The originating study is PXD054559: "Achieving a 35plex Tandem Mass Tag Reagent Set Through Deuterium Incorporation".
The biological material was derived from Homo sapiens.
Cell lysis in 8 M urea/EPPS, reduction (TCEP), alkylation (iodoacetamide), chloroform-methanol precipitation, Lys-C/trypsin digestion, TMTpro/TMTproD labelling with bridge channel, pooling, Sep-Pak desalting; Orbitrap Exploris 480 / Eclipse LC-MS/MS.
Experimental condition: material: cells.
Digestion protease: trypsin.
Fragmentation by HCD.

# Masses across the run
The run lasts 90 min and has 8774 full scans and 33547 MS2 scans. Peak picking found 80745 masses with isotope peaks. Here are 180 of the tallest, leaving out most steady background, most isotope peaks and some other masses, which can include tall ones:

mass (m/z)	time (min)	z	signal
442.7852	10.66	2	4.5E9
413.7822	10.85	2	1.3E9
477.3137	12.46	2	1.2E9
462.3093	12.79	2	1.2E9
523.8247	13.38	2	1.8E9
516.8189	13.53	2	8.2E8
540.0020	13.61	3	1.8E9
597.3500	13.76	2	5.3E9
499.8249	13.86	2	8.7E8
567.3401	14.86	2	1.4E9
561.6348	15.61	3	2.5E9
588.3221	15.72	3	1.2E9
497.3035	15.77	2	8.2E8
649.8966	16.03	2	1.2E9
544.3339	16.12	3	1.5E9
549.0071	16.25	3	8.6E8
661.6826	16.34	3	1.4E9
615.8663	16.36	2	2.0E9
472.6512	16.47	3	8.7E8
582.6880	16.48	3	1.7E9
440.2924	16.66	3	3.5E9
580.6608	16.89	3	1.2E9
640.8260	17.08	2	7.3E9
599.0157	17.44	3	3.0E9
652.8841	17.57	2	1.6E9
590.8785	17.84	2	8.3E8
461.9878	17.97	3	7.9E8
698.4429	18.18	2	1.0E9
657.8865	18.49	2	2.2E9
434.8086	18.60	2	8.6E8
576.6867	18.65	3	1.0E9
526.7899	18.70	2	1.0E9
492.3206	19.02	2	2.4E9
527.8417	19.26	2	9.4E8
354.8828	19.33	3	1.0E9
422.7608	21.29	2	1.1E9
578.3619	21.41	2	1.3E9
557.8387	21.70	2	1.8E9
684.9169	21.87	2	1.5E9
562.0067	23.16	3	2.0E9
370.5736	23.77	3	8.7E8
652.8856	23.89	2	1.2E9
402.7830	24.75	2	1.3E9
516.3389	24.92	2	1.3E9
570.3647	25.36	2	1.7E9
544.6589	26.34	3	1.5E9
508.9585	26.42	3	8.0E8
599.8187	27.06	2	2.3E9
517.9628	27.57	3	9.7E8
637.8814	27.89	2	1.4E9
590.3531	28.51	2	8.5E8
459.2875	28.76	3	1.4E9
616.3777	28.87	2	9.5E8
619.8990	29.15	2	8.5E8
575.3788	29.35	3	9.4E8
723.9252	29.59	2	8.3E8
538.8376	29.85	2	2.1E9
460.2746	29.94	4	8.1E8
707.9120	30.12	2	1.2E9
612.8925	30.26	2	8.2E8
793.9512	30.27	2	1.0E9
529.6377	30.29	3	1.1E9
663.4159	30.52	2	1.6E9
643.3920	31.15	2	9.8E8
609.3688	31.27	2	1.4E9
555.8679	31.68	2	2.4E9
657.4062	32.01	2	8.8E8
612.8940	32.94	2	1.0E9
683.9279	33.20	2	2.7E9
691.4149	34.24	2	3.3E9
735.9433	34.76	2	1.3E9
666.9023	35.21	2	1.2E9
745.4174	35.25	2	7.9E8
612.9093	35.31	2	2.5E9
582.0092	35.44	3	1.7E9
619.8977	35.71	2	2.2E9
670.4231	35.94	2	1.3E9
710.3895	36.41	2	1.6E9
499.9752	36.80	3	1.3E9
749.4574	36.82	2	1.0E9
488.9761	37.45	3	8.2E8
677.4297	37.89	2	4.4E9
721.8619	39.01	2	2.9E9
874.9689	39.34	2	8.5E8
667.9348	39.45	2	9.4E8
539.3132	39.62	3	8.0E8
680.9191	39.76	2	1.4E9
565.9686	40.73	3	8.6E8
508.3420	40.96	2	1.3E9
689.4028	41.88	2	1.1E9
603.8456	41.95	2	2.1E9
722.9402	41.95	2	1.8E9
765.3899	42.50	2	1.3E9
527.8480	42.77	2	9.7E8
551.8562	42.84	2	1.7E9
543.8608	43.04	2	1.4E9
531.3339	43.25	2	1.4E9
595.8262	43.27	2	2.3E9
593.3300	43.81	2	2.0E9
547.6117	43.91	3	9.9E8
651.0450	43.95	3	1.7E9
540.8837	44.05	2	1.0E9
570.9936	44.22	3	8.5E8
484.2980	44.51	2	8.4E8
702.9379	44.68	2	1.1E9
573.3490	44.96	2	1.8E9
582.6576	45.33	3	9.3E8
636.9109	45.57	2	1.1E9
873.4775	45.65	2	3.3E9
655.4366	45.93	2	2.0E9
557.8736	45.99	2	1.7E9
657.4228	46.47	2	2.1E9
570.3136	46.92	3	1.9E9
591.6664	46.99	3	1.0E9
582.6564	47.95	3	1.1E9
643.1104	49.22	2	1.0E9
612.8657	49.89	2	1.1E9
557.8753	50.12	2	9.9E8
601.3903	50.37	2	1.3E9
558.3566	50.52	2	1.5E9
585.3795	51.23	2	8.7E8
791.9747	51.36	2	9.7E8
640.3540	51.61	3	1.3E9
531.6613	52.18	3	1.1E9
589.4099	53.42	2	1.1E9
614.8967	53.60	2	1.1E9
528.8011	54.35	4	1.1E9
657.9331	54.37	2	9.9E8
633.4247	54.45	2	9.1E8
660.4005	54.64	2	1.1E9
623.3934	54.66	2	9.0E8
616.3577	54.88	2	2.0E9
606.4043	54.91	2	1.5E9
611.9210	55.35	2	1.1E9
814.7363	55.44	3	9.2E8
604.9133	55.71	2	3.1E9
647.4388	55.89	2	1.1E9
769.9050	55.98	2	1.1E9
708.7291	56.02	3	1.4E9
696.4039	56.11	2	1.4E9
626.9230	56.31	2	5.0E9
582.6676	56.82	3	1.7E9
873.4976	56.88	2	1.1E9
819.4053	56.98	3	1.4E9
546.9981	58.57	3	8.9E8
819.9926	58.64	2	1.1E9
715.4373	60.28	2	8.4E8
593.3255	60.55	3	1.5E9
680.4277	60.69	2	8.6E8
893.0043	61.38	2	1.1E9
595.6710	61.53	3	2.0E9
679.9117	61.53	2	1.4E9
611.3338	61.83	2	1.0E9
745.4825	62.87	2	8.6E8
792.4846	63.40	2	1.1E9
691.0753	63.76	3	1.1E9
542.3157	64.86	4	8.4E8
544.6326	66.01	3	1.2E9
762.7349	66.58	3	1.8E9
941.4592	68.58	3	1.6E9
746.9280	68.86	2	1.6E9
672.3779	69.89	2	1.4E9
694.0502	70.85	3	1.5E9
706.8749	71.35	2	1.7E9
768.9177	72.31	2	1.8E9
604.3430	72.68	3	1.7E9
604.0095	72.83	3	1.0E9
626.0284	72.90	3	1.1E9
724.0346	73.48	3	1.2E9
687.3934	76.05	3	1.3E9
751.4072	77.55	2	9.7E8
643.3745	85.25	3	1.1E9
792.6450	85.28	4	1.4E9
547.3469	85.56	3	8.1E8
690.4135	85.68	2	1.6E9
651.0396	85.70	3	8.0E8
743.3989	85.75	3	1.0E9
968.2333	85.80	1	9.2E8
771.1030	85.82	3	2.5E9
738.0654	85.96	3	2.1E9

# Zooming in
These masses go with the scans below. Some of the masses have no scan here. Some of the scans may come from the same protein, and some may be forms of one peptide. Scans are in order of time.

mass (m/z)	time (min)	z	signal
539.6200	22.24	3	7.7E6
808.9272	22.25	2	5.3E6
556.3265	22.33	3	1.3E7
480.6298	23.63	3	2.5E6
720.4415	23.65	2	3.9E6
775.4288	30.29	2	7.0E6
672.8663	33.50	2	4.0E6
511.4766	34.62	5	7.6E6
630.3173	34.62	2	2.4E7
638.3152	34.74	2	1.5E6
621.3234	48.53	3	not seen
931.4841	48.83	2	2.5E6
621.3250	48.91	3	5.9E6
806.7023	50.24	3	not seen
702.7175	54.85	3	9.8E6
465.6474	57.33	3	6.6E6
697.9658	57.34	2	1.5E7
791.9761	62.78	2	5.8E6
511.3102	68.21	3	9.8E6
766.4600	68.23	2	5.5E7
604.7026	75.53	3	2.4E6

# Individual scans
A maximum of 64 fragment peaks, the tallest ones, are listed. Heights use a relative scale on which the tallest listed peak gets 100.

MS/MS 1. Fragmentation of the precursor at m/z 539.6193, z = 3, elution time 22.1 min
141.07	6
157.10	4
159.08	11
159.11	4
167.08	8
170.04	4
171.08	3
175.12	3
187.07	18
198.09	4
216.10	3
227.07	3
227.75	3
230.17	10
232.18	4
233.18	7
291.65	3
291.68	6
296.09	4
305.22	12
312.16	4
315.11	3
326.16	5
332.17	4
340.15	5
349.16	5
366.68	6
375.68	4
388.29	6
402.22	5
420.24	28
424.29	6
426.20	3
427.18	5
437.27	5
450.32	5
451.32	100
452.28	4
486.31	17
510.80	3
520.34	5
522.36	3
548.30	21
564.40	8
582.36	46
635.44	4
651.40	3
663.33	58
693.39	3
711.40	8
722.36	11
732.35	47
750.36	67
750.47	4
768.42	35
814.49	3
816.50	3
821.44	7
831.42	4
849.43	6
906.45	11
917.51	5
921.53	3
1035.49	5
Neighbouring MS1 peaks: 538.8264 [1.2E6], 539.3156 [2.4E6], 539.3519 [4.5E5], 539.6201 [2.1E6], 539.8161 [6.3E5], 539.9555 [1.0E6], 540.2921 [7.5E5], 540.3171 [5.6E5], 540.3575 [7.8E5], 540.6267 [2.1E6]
Proposed peptides: {"[TMTpro]-DQDSVGEMK[TMTpro]": 0.99}
Annotated peaks:
* 157.10 = int(VG)
* 159.08 = int(GE-CO)
* 187.07 = int(GE)
* 291.68 = y2^2
* 305.22 = intact tag
* 420.24 = b1
* 451.32 = y1
* 548.30 = b2
* 582.36 = y2
* 663.33 = b3
* 693.39 = y3-H2O
* 711.40 = y3
* 722.36 = a4
* 732.35 = b4-H2O
* 750.36 = b4
* 768.42 = y4
* 821.44 = a5
* 831.42 = b5-H2O
* 849.43 = b5
* 906.45 = b6
* 1035.49 = b7

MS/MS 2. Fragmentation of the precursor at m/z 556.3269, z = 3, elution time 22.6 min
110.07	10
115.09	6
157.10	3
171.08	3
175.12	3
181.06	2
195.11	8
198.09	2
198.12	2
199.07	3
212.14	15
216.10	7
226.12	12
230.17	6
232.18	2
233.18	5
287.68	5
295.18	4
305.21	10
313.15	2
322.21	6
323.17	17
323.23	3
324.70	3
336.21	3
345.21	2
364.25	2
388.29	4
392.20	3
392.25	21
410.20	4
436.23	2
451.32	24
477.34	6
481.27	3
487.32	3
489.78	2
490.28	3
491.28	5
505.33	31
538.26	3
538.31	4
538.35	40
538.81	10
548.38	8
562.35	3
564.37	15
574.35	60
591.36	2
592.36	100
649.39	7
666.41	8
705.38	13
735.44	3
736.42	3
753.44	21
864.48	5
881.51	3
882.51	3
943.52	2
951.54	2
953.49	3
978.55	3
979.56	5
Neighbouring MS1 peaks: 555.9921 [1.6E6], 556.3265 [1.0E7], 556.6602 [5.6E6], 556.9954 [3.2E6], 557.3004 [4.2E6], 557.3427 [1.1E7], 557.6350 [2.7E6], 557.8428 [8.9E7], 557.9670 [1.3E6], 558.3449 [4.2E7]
Proposed peptides: {"[TMTpro]-SLSPPQSQSK[TMTpro]": 0.99}
Annotated peaks:
* 195.11 = int(PP)
* 198.09 = int(QS-H2O)
* 198.12 = int(PQ-CO)
* 216.10 = int(QS)
* 226.12 = int(PQ)
* 305.21 = intact tag
* 313.15 = int(PQS)
* 323.17 = int(PPQ)
* 324.70 = y3-H2O^2
* 364.25 = a1
* 392.25 = b1
* 410.20 = int(SPPQ)
* 451.32 = y1
* 477.34 = a2
* 481.27 = y6-NH3^2
* 487.32 = b2-H2O
* 489.78 = y6^2
* 490.28 = y6^2+i
* 505.33 = b2
* 538.26 = int(PPQSQ)
* 538.31 = y7^2
* 538.35 = y2
* 564.37 = a3
* 574.35 = b3-H2O
* 592.36 = b3
* 649.39 = y3-NH3
* 666.41 = y3
* 735.44 = y4-H2O
* 736.42 = y4-NH3
* 753.44 = y4
* 864.48 = y5-NH3
* 881.51 = y5
* 882.51 = y5+i
* 978.55 = y6

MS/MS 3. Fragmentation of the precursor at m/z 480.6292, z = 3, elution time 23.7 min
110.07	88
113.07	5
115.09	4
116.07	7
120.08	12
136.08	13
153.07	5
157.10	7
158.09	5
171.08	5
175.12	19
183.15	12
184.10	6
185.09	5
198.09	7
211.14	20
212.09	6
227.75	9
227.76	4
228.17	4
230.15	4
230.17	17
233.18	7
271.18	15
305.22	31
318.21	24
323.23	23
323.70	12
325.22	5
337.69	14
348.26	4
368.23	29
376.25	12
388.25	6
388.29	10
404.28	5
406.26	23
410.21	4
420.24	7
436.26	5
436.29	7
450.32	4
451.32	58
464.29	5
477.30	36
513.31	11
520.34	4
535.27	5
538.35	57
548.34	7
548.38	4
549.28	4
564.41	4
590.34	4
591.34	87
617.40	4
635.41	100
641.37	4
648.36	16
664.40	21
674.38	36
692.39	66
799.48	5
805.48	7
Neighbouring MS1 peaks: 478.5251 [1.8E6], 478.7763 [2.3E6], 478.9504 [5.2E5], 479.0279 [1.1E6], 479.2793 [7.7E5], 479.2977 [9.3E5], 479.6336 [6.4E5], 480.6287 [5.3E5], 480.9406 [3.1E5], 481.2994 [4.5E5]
Proposed peptides: {"[TMTpro]-TANTLPSK[TMTpro]": 0.99}
Annotated peaks:
* 157.10 = int(PS-CO)
* 183.15 = int(LP-CO)
* 185.09 = int(PS)
* 211.14 = int(LP)
* 305.22 = intact tag
* 318.21 = y3^2
* 406.26 = b1
* 451.32 = y1
* 477.30 = b2
* 520.34 = y2-H2O
* 538.35 = y2
* 591.34 = b3
* 617.40 = y3-H2O
* 635.41 = y3
* 664.40 = a4
* 674.38 = b4-H2O
* 692.39 = b4
* 805.48 = b5

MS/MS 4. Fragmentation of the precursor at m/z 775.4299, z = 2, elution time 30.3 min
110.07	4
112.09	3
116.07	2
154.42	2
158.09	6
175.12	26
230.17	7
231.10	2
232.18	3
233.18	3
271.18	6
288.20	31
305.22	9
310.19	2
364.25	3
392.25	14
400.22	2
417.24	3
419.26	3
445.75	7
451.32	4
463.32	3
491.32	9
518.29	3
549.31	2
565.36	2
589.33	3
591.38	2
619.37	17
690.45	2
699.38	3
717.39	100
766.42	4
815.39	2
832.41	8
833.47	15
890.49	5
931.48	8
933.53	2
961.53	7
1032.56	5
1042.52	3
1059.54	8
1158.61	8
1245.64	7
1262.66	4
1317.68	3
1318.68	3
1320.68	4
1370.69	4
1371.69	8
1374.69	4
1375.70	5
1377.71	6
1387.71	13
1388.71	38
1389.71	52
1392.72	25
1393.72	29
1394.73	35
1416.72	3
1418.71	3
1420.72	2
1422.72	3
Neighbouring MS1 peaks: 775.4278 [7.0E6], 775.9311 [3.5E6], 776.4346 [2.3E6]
Proposed peptides: {"[TMTpro]-SVQVN[Deamidated]GAATELR": 0.99}
Annotated peaks:
* 112.09 = imm(R-NH3)
* 158.09 = y1-NH3
* 175.12 = y1
* 231.10 = int(TE)
* 271.18 = y2-NH3
* 288.20 = y2
* 305.22 = intact tag
* 364.25 = a1
* 392.25 = b1
* 400.22 = y3-NH3
* 417.24 = y3
* 463.32 = a2
* 491.32 = b2
* 518.29 = y4
* 589.33 = y5
* 591.38 = a3
* 619.37 = b3
* 699.38 = y7-H2O
* 717.39 = y7
* 766.42 = precursor-H2O^2
* 815.39 = y8-NH3
* 832.41 = y8
* 833.47 = b5
* 890.49 = b6
* 931.48 = y9
* 933.53 = a7
* 961.53 = b7
* 1032.56 = b8
* 1042.52 = y10-NH3
* 1059.54 = y10
* 1158.61 = y11
* 1245.64 = b10-NH3
* 1262.66 = b10

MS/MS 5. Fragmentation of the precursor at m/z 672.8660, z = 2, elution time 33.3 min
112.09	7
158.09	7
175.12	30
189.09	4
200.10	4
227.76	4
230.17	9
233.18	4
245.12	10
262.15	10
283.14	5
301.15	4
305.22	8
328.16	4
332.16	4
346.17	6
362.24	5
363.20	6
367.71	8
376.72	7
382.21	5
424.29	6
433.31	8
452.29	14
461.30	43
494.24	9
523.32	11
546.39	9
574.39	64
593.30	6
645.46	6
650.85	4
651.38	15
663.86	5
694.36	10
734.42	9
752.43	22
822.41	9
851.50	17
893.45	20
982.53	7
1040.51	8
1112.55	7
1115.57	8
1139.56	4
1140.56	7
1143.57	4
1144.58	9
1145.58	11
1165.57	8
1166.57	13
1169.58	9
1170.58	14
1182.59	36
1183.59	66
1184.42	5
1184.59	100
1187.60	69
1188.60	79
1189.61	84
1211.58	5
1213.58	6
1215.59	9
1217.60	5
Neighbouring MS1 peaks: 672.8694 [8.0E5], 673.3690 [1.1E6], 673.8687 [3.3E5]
Proposed peptides: {"[TMTpro]-FAQTVMTSR": 0.99}
Annotated peaks:
* 112.09 = imm(R-NH3)
* 158.09 = y1-NH3
* 175.12 = y1
* 245.12 = y2-NH3
* 262.15 = y2
* 283.14 = int(AQT-H2O)
* 301.15 = int(AQT)
* 305.22 = intact tag
* 332.16 = int(TVM)
* 346.17 = y3-NH3
* 363.20 = y3
* 424.29 = a1
* 452.29 = b1
* 494.24 = y4
* 523.32 = b2
* 593.30 = y5
* 651.38 = b3
* 663.86 = precursor-H2O^2
* 694.36 = y6
* 734.42 = b4-H2O
* 752.43 = b4
* 822.41 = y7
* 851.50 = b5
* 893.45 = y8
* 982.53 = b6

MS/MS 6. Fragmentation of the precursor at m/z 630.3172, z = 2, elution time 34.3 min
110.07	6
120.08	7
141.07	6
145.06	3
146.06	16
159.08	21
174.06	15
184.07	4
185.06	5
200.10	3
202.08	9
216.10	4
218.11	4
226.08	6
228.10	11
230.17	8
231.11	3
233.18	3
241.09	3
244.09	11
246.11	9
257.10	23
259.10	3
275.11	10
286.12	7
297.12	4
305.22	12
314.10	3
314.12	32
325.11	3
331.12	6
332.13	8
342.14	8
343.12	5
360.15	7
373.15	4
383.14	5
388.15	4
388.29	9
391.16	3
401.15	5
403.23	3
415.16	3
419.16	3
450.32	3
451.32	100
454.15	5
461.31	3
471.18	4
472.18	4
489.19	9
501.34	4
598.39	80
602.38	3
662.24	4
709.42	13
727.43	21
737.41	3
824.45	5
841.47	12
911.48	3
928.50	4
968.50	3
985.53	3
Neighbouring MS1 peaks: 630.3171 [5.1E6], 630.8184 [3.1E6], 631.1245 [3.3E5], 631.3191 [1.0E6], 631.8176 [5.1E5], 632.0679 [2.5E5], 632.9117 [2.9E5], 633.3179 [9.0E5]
Proposed peptides: {"[Acetyl]-MTGSNEFK[TMTpro]": 0.99}
Annotated peaks:
* 120.08 = imm(F)
* 141.07 = int(TG-H2O)
* 145.06 = int(GS)
* 146.06 = a1
* 159.08 = int(TG)
* 174.06 = b1
* 184.07 = int(SN-H2O)
* 202.08 = int(SN)
* 216.10 = int(NE-CO)
* 226.08 = int(NE-H2O)
* 228.10 = int(TGS-H2O)
* 241.09 = int(GSN-H2O)
* 244.09 = int(NE)
* 246.11 = int(TGS)
* 257.10 = b2-H2O
* 259.10 = int(GSN)
* 275.11 = b2
* 305.22 = intact tag
* 314.12 = b3-H2O
* 331.12 = int(SNE)
* 332.13 = b3
* 360.15 = int(TGSN)
* 388.15 = int(GSNE)
* 391.16 = a4
* 401.15 = b4-H2O
* 419.16 = b4
* 451.32 = y1
* 598.39 = y2
* 662.24 = b6
* 709.42 = y3-H2O
* 727.43 = y3
* 824.45 = y4-NH3
* 841.47 = y4
* 911.48 = y5-NH3
* 928.50 = y5
* 968.50 = y6-NH3
* 985.53 = y6

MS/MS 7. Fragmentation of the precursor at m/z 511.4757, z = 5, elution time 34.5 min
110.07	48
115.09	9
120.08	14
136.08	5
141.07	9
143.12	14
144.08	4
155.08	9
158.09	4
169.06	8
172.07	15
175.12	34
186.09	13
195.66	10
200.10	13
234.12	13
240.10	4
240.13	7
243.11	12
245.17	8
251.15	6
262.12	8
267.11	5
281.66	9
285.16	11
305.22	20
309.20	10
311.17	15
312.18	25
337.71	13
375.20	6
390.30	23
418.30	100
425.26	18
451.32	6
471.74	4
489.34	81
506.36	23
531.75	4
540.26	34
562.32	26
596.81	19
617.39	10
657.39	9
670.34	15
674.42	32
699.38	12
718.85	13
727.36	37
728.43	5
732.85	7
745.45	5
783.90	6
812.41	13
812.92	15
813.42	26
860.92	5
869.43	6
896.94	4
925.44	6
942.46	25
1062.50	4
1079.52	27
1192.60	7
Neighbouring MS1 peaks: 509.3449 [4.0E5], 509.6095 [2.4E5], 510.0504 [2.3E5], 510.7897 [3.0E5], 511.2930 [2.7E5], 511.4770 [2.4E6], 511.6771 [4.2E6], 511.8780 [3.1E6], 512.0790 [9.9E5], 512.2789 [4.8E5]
Proposed peptides: {"[TMTpro]-IAQGAANGINFLHENHHIHR": 0.99}
Annotated peaks:
* 110.07 = imm(H)
* 120.08 = imm(F)
* 144.08 = int(NG-CO)
* 158.09 = y1-NH3
* 172.07 = int(NG)
* 175.12 = y1
* 186.09 = int(QG)
* 200.10 = int(AQ)
* 234.12 = int(NF-CO)
* 243.11 = int(ANG)
* 251.15 = int(LH)
* 262.12 = int(NF)
* 267.11 = int(HE)
* 281.66 = y4^2
* 285.16 = int(NGI)
* 305.22 = intact tag
* 312.18 = y2
* 375.20 = int(INF)
* 390.30 = a1
* 418.30 = b1
* 425.26 = y3
* 471.74 = y7^2
* 489.34 = b2
* 531.75 = y8-NH3^2
* 540.26 = y8^2
* 562.32 = y4
* 596.81 = y9^2
* 617.39 = b3
* 657.39 = b4-NH3
* 670.34 = y10^2
* 674.42 = b4
* 699.38 = y5
* 718.85 = y11-NH3^2
* 727.36 = y11^2
* 728.43 = b5-NH3
* 745.45 = b5
* 783.90 = y12^2
* 812.41 = y13^2
* 812.92 = y13^2+i
* 813.42 = y6
* 860.92 = y14-NH3^2
* 869.43 = y14^2
* 925.44 = y7-NH3
* 942.46 = y7
* 1062.50 = y8-NH3
* 1079.52 = y8
* 1192.60 = y9

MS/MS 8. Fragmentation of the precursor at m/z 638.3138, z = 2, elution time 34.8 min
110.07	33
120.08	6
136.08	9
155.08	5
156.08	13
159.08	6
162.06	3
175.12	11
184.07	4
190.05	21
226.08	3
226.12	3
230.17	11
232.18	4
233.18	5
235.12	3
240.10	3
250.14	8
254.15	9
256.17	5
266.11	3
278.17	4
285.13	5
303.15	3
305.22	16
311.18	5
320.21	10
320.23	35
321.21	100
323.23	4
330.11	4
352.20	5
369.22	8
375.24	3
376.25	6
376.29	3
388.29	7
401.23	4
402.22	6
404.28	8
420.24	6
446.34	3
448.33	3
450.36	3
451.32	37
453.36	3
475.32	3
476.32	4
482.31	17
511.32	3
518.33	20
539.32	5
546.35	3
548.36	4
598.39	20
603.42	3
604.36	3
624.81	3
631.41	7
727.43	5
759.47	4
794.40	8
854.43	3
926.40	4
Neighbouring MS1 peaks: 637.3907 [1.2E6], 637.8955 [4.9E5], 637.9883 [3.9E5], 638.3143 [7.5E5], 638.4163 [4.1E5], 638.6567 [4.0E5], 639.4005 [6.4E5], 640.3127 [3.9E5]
Relative to scan 6, this peptide measures about 15.99 Da heavier. The peaks in common include that scan's y1, y2 and y3. Moved by the same mass: scan 6's b1 to 190.05.
Proposed peptides: {"[Acetyl]-M[Oxidation]TGSNEFK[TMTpro]": 0.98}
Annotated peaks:
* 120.08 = imm(F)
* 162.06 = a1
* 190.05 = b1
* 305.22 = intact tag
* 330.11 = b3-H2O
* 451.32 = y1
* 598.39 = y2
* 727.43 = y3

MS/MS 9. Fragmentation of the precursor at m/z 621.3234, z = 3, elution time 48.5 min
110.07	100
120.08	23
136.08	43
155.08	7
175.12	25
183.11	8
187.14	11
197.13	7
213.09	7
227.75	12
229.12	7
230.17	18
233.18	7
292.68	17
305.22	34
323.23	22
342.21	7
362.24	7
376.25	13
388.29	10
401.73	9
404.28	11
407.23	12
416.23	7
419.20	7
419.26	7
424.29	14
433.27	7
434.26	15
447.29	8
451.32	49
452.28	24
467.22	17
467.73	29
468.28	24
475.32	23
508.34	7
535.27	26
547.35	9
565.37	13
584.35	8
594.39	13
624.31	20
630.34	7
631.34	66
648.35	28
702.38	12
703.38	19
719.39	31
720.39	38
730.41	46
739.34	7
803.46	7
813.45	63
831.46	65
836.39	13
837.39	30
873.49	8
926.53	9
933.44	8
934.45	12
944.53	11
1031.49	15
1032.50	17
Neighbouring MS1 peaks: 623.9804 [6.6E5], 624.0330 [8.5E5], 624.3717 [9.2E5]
Proposed peptides: {"[TMTpro]-DDLAIPPPDYGAASR": 0.99}
Annotated peaks:
* 136.08 = imm(Y)
* 175.12 = y1
* 305.22 = intact tag
* 467.22 = y9^2
* 535.27 = b2
* 624.31 = y6
* 630.34 = b3-H2O
* 648.35 = b3
* 719.39 = b4
* 739.34 = y7
* 836.39 = y8
* 933.44 = y9

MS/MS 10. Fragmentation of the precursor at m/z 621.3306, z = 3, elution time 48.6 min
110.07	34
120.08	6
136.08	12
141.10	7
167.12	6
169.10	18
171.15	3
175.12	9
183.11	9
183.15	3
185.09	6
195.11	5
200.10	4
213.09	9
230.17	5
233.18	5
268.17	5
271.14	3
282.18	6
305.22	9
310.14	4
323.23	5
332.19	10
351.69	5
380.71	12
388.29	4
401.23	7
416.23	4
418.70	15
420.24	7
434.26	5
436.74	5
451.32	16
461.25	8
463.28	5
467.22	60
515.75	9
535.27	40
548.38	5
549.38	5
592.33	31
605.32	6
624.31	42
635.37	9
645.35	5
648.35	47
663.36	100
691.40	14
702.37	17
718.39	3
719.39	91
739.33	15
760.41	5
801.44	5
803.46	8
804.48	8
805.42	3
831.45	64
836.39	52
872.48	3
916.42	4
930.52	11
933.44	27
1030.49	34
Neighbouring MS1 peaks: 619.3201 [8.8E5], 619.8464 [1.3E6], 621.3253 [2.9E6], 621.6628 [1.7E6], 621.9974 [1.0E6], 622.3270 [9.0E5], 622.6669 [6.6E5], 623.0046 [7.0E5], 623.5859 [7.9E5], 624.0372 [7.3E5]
The same precursor as scan 9 and at about the same time. Recurring here: that scan's b3, b4, y1, y6, y7, y8, y9 and y9^2.
Proposed peptides: {"[TMTpro]-DDLAIPPPDYGAASR": 0.90}
Annotated peaks:
* 136.08 = imm(Y)
* 167.12 = int(PP-CO)
* 175.12 = y1
* 185.09 = int(PD-CO)
* 195.11 = int(PP)
* 200.10 = int(GAA)
* 213.09 = int(PD)
* 282.18 = int(AIP)
* 305.22 = intact tag
* 310.14 = int(PPD)
* 418.70 = y8^2
* 420.24 = b1
* 461.25 = y5
* 467.22 = y9^2
* 515.75 = y10^2
* 535.27 = b2
* 624.31 = y6
* 648.35 = b3
* 691.40 = a4
* 719.39 = b4
* 739.33 = y7
* 836.39 = y8
* 916.42 = y9-NH3
* 933.44 = y9
* 1030.49 = y10

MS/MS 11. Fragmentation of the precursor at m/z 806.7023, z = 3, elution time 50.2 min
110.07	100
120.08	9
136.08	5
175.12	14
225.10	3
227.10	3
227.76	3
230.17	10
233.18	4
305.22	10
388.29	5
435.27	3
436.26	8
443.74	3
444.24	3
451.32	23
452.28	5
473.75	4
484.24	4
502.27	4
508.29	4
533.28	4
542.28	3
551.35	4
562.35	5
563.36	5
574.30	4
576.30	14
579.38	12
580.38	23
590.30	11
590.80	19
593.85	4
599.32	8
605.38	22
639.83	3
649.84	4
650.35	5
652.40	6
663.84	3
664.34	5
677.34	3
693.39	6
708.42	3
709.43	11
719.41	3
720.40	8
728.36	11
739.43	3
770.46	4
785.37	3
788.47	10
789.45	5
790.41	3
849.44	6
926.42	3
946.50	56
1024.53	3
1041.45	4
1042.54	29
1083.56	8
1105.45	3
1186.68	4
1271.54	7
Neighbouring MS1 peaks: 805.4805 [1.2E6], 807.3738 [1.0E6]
Proposed peptides: {"[TMTpro]-MYEM[Oxidation]DDTEHPEDGIFIR": 0.99}
Annotated peaks:
* 110.07 = imm(H)
* 120.08 = imm(F)
* 136.08 = imm(Y)
* 175.12 = y1
* 227.10 = int(PE)
* 305.22 = intact tag
* 435.27 = y3
* 436.26 = b1
* 473.75 = y8^2
* 533.28 = y9-H2O^2
* 542.28 = y9^2
* 599.32 = b2
* 605.38 = y5
* 720.40 = y6
* 728.36 = b3
* 785.37 = precursor-CH4SO^3
* 849.44 = y7
* 926.42 = b5-CH4SO
* 946.50 = y8
* 1041.45 = b6-CH4SO
* 1083.56 = y9
* 1105.45 = b6
* 1271.54 = b8-CH4SO

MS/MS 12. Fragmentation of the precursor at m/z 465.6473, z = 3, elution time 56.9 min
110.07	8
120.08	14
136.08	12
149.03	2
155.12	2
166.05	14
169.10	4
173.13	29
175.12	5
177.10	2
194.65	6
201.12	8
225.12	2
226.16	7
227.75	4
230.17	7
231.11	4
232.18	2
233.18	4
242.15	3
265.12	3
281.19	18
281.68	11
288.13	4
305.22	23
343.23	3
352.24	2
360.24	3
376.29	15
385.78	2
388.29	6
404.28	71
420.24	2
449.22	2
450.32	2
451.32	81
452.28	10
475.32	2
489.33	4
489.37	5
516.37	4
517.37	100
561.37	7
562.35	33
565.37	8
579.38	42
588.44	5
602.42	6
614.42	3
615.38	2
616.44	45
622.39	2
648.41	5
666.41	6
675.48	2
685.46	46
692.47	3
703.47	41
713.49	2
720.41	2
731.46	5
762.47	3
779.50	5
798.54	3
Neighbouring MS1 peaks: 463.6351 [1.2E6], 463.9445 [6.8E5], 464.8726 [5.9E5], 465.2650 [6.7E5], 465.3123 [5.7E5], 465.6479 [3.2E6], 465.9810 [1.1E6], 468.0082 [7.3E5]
Proposed peptides: {"[TMTpro]-VLVSLQK[TMTpro]": 0.99}
Annotated peaks:
* 173.13 = int(SL-CO)
* 201.12 = int(SL)
* 226.16 = y1^2
* 242.15 = int(LQ)
* 281.68 = y2-NH3^2
* 305.22 = intact tag
* 376.29 = a1
* 404.28 = b1
* 451.32 = y1
* 489.37 = a2
* 517.37 = b2
* 561.37 = y2-H2O
* 562.35 = y2-NH3
* 579.38 = y2
* 588.44 = a3
* 616.44 = b3
* 675.48 = a4
* 685.46 = b4-H2O
* 692.47 = y3
* 703.47 = b4
* 762.47 = y4-NH3
* 779.50 = y4
* 798.54 = b5-H2O

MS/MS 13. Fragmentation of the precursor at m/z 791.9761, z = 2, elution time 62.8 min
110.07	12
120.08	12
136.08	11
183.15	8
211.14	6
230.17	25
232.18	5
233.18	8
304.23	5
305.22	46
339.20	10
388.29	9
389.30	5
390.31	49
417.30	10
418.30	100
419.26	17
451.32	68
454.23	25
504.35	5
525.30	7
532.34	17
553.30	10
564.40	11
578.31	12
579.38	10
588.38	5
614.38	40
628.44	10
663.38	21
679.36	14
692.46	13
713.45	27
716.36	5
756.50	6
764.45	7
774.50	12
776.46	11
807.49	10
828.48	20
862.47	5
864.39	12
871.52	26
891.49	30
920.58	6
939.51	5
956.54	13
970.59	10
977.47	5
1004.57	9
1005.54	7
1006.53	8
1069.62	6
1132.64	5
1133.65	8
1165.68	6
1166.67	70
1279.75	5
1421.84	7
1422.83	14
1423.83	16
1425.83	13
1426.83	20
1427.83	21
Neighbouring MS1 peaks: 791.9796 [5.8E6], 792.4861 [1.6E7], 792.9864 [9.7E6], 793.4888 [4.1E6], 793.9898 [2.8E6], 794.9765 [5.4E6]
Proposed peptides: {"[TMTpro]-NLMIDIQK[TMTpro]": 0.99}
Annotated peaks:
* 305.22 = intact tag
* 419.26 = b1
* 451.32 = y1
* 504.35 = a2
* 532.34 = b2
* 579.38 = y2
* 663.38 = b3
* 692.46 = y3
* 776.46 = b4
* 807.49 = y4
* 891.49 = b5
* 920.58 = y5
* 1004.57 = b6
* 1132.64 = b7

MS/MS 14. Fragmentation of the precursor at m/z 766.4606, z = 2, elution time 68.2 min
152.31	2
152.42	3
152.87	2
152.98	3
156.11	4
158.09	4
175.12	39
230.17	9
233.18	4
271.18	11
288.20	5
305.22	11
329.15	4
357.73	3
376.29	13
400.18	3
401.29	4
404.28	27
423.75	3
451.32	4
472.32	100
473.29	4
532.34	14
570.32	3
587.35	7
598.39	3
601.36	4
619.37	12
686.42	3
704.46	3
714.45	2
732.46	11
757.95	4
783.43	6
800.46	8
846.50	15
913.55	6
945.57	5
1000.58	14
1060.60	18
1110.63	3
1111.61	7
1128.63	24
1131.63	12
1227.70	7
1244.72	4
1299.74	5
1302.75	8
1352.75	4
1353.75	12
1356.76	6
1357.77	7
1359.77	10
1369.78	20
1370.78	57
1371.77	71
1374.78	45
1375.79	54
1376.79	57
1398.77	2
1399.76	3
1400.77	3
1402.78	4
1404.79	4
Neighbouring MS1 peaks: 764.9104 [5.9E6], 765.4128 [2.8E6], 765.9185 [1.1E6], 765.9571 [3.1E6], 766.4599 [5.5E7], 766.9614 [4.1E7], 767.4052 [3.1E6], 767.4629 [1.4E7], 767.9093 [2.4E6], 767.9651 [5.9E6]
Proposed peptides: {"[TMTpro]-VQSLNVDAIIR": 0.99}
Annotated peaks:
* 158.09 = y1-NH3
* 175.12 = y1
* 271.18 = y2-NH3
* 288.20 = y2
* 305.22 = intact tag
* 329.15 = int(NVD)
* 376.29 = a1
* 400.18 = int(NVDA)
* 401.29 = y3
* 404.28 = b1
* 472.32 = y4
* 532.34 = b2
* 570.32 = y5-NH3
* 587.35 = y5
* 601.36 = b3-H2O
* 619.37 = b3
* 686.42 = y6
* 704.46 = a4
* 714.45 = b4-H2O
* 732.46 = b4
* 757.95 = precursor-NH3^2
* 783.43 = y7-NH3
* 800.46 = y7
* 846.50 = b5
* 913.55 = y8
* 945.57 = b6
* 1000.58 = y9
* 1060.60 = b7
* 1110.63 = y10-H2O
* 1111.61 = y10-NH3
* 1128.63 = y10
* 1131.63 = b8
* 1244.72 = b9

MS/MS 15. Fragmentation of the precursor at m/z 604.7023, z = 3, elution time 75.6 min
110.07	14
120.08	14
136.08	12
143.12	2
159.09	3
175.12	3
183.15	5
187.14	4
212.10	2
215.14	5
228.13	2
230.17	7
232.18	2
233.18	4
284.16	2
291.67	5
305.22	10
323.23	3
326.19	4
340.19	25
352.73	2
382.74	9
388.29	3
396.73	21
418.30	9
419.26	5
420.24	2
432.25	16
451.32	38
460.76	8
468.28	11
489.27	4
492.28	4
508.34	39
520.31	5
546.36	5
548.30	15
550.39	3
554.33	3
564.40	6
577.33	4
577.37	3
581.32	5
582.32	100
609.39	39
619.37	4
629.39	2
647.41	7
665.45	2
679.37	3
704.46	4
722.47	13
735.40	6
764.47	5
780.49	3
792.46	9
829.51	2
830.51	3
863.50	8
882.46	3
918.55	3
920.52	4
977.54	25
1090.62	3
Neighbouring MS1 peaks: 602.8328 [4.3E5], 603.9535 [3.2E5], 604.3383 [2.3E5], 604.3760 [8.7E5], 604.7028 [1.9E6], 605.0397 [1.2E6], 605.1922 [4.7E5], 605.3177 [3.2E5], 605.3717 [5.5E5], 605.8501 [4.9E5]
Proposed peptides: {"[TMTpro]-YNPLAGGLLTGK[TMTpro]": 0.99}
Annotated peaks:
* 136.08 = imm(Y)
* 187.14 = int(LT-CO)
* 212.10 = int(NP)
* 215.14 = int(LT)
* 228.13 = int(GGL)
* 305.22 = intact tag
* 352.73 = y4-H2O^2
* 451.32 = y1
* 468.28 = b1
* 508.34 = y2
* 554.33 = a2
* 582.32 = b2
* 609.39 = y3
* 679.37 = b3
* 704.46 = y4-H2O
* 722.47 = y4
* 764.47 = a4
* 792.46 = b4
* 863.50 = b5
* 920.52 = b6
* 977.54 = b7
* 1090.62 = b8

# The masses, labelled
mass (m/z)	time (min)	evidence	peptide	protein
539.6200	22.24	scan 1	[TMTpro]-DQDSVGEMK[TMTpro]	NEMF
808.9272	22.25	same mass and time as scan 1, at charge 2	[TMTpro]-DQDSVGEMK[TMTpro]	NEMF
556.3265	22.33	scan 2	[TMTpro]-SLSPPQSQSK[TMTpro]	BAIAP2
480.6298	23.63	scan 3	[TMTpro]-TANTLPSK[TMTpro]	IRAK4
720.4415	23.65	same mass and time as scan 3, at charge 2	[TMTpro]-TANTLPSK[TMTpro]	IRAK4
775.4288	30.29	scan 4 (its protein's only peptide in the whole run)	[TMTpro]-SVQVN[Deamidated]GAATELR	LARP4B (rests on one peptide)
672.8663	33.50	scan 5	[TMTpro]-FAQTVMTSR	IRAK4
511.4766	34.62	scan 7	[TMTpro]-IAQGAANGINFLHENHHIHR	IRAK4
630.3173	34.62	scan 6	[Acetyl]-MTGSNEFK[TMTpro]	BUB3
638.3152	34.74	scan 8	[Acetyl]-M[Oxidation]TGSNEFK[TMTpro]	BUB3
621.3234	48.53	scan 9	[TMTpro]-DDLAIPPPDYGAASR	BAIAP2
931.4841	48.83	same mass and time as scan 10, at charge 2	[TMTpro]-DDLAIPPPDYGAASR	BAIAP2
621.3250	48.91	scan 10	[TMTpro]-DDLAIPPPDYGAASR	BAIAP2
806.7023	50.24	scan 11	[TMTpro]-MYEM[Oxidation]DDTEHPEDGIFIR	BUB3
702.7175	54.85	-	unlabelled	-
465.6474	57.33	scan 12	[TMTpro]-VLVSLQK[TMTpro]	NEMF
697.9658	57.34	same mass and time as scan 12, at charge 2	[TMTpro]-VLVSLQK[TMTpro]	NEMF
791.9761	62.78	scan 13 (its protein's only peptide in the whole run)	[TMTpro]-NLMIDIQK[TMTpro]	CADM1 (rests on one peptide)
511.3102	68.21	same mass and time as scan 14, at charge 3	[TMTpro]-VQSLNVDAIIR	XAB2
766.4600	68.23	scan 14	[TMTpro]-VQSLNVDAIIR	XAB2
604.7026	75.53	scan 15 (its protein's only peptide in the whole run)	[TMTpro]-YNPLAGGLLTGK[TMTpro]	AKR7A2 (or a close relative) (rests on one peptide)

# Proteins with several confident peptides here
- Scans 1 and 12: 2 peptides of Ribosome quality control complex subunit NEMF (NEMF, O60524). These scans cover residues 225-231 and 760-768 of its 1076 residues.
- Scans 2, 9 and 10: 2 peptides of BAR/IMD domain-containing adapter protein 2 (BAIAP2, Q9UQB8). These scans cover residues 323-332 and 462-476 of its 552 residues.
- Scans 3, 5 and 7: 3 peptides of Interleukin-1 receptor-associated kinase 4 (IRAK4, Q9NWZ3). These scans cover residues 108-115, 291-310 and 339-347 of its 460 residues.
- Scans 6, 8 and 11: 2 peptides of Mitotic checkpoint protein BUB3 (BUB3, O43684). These scans cover residues 1-8 and 298-314 of its 328 residues.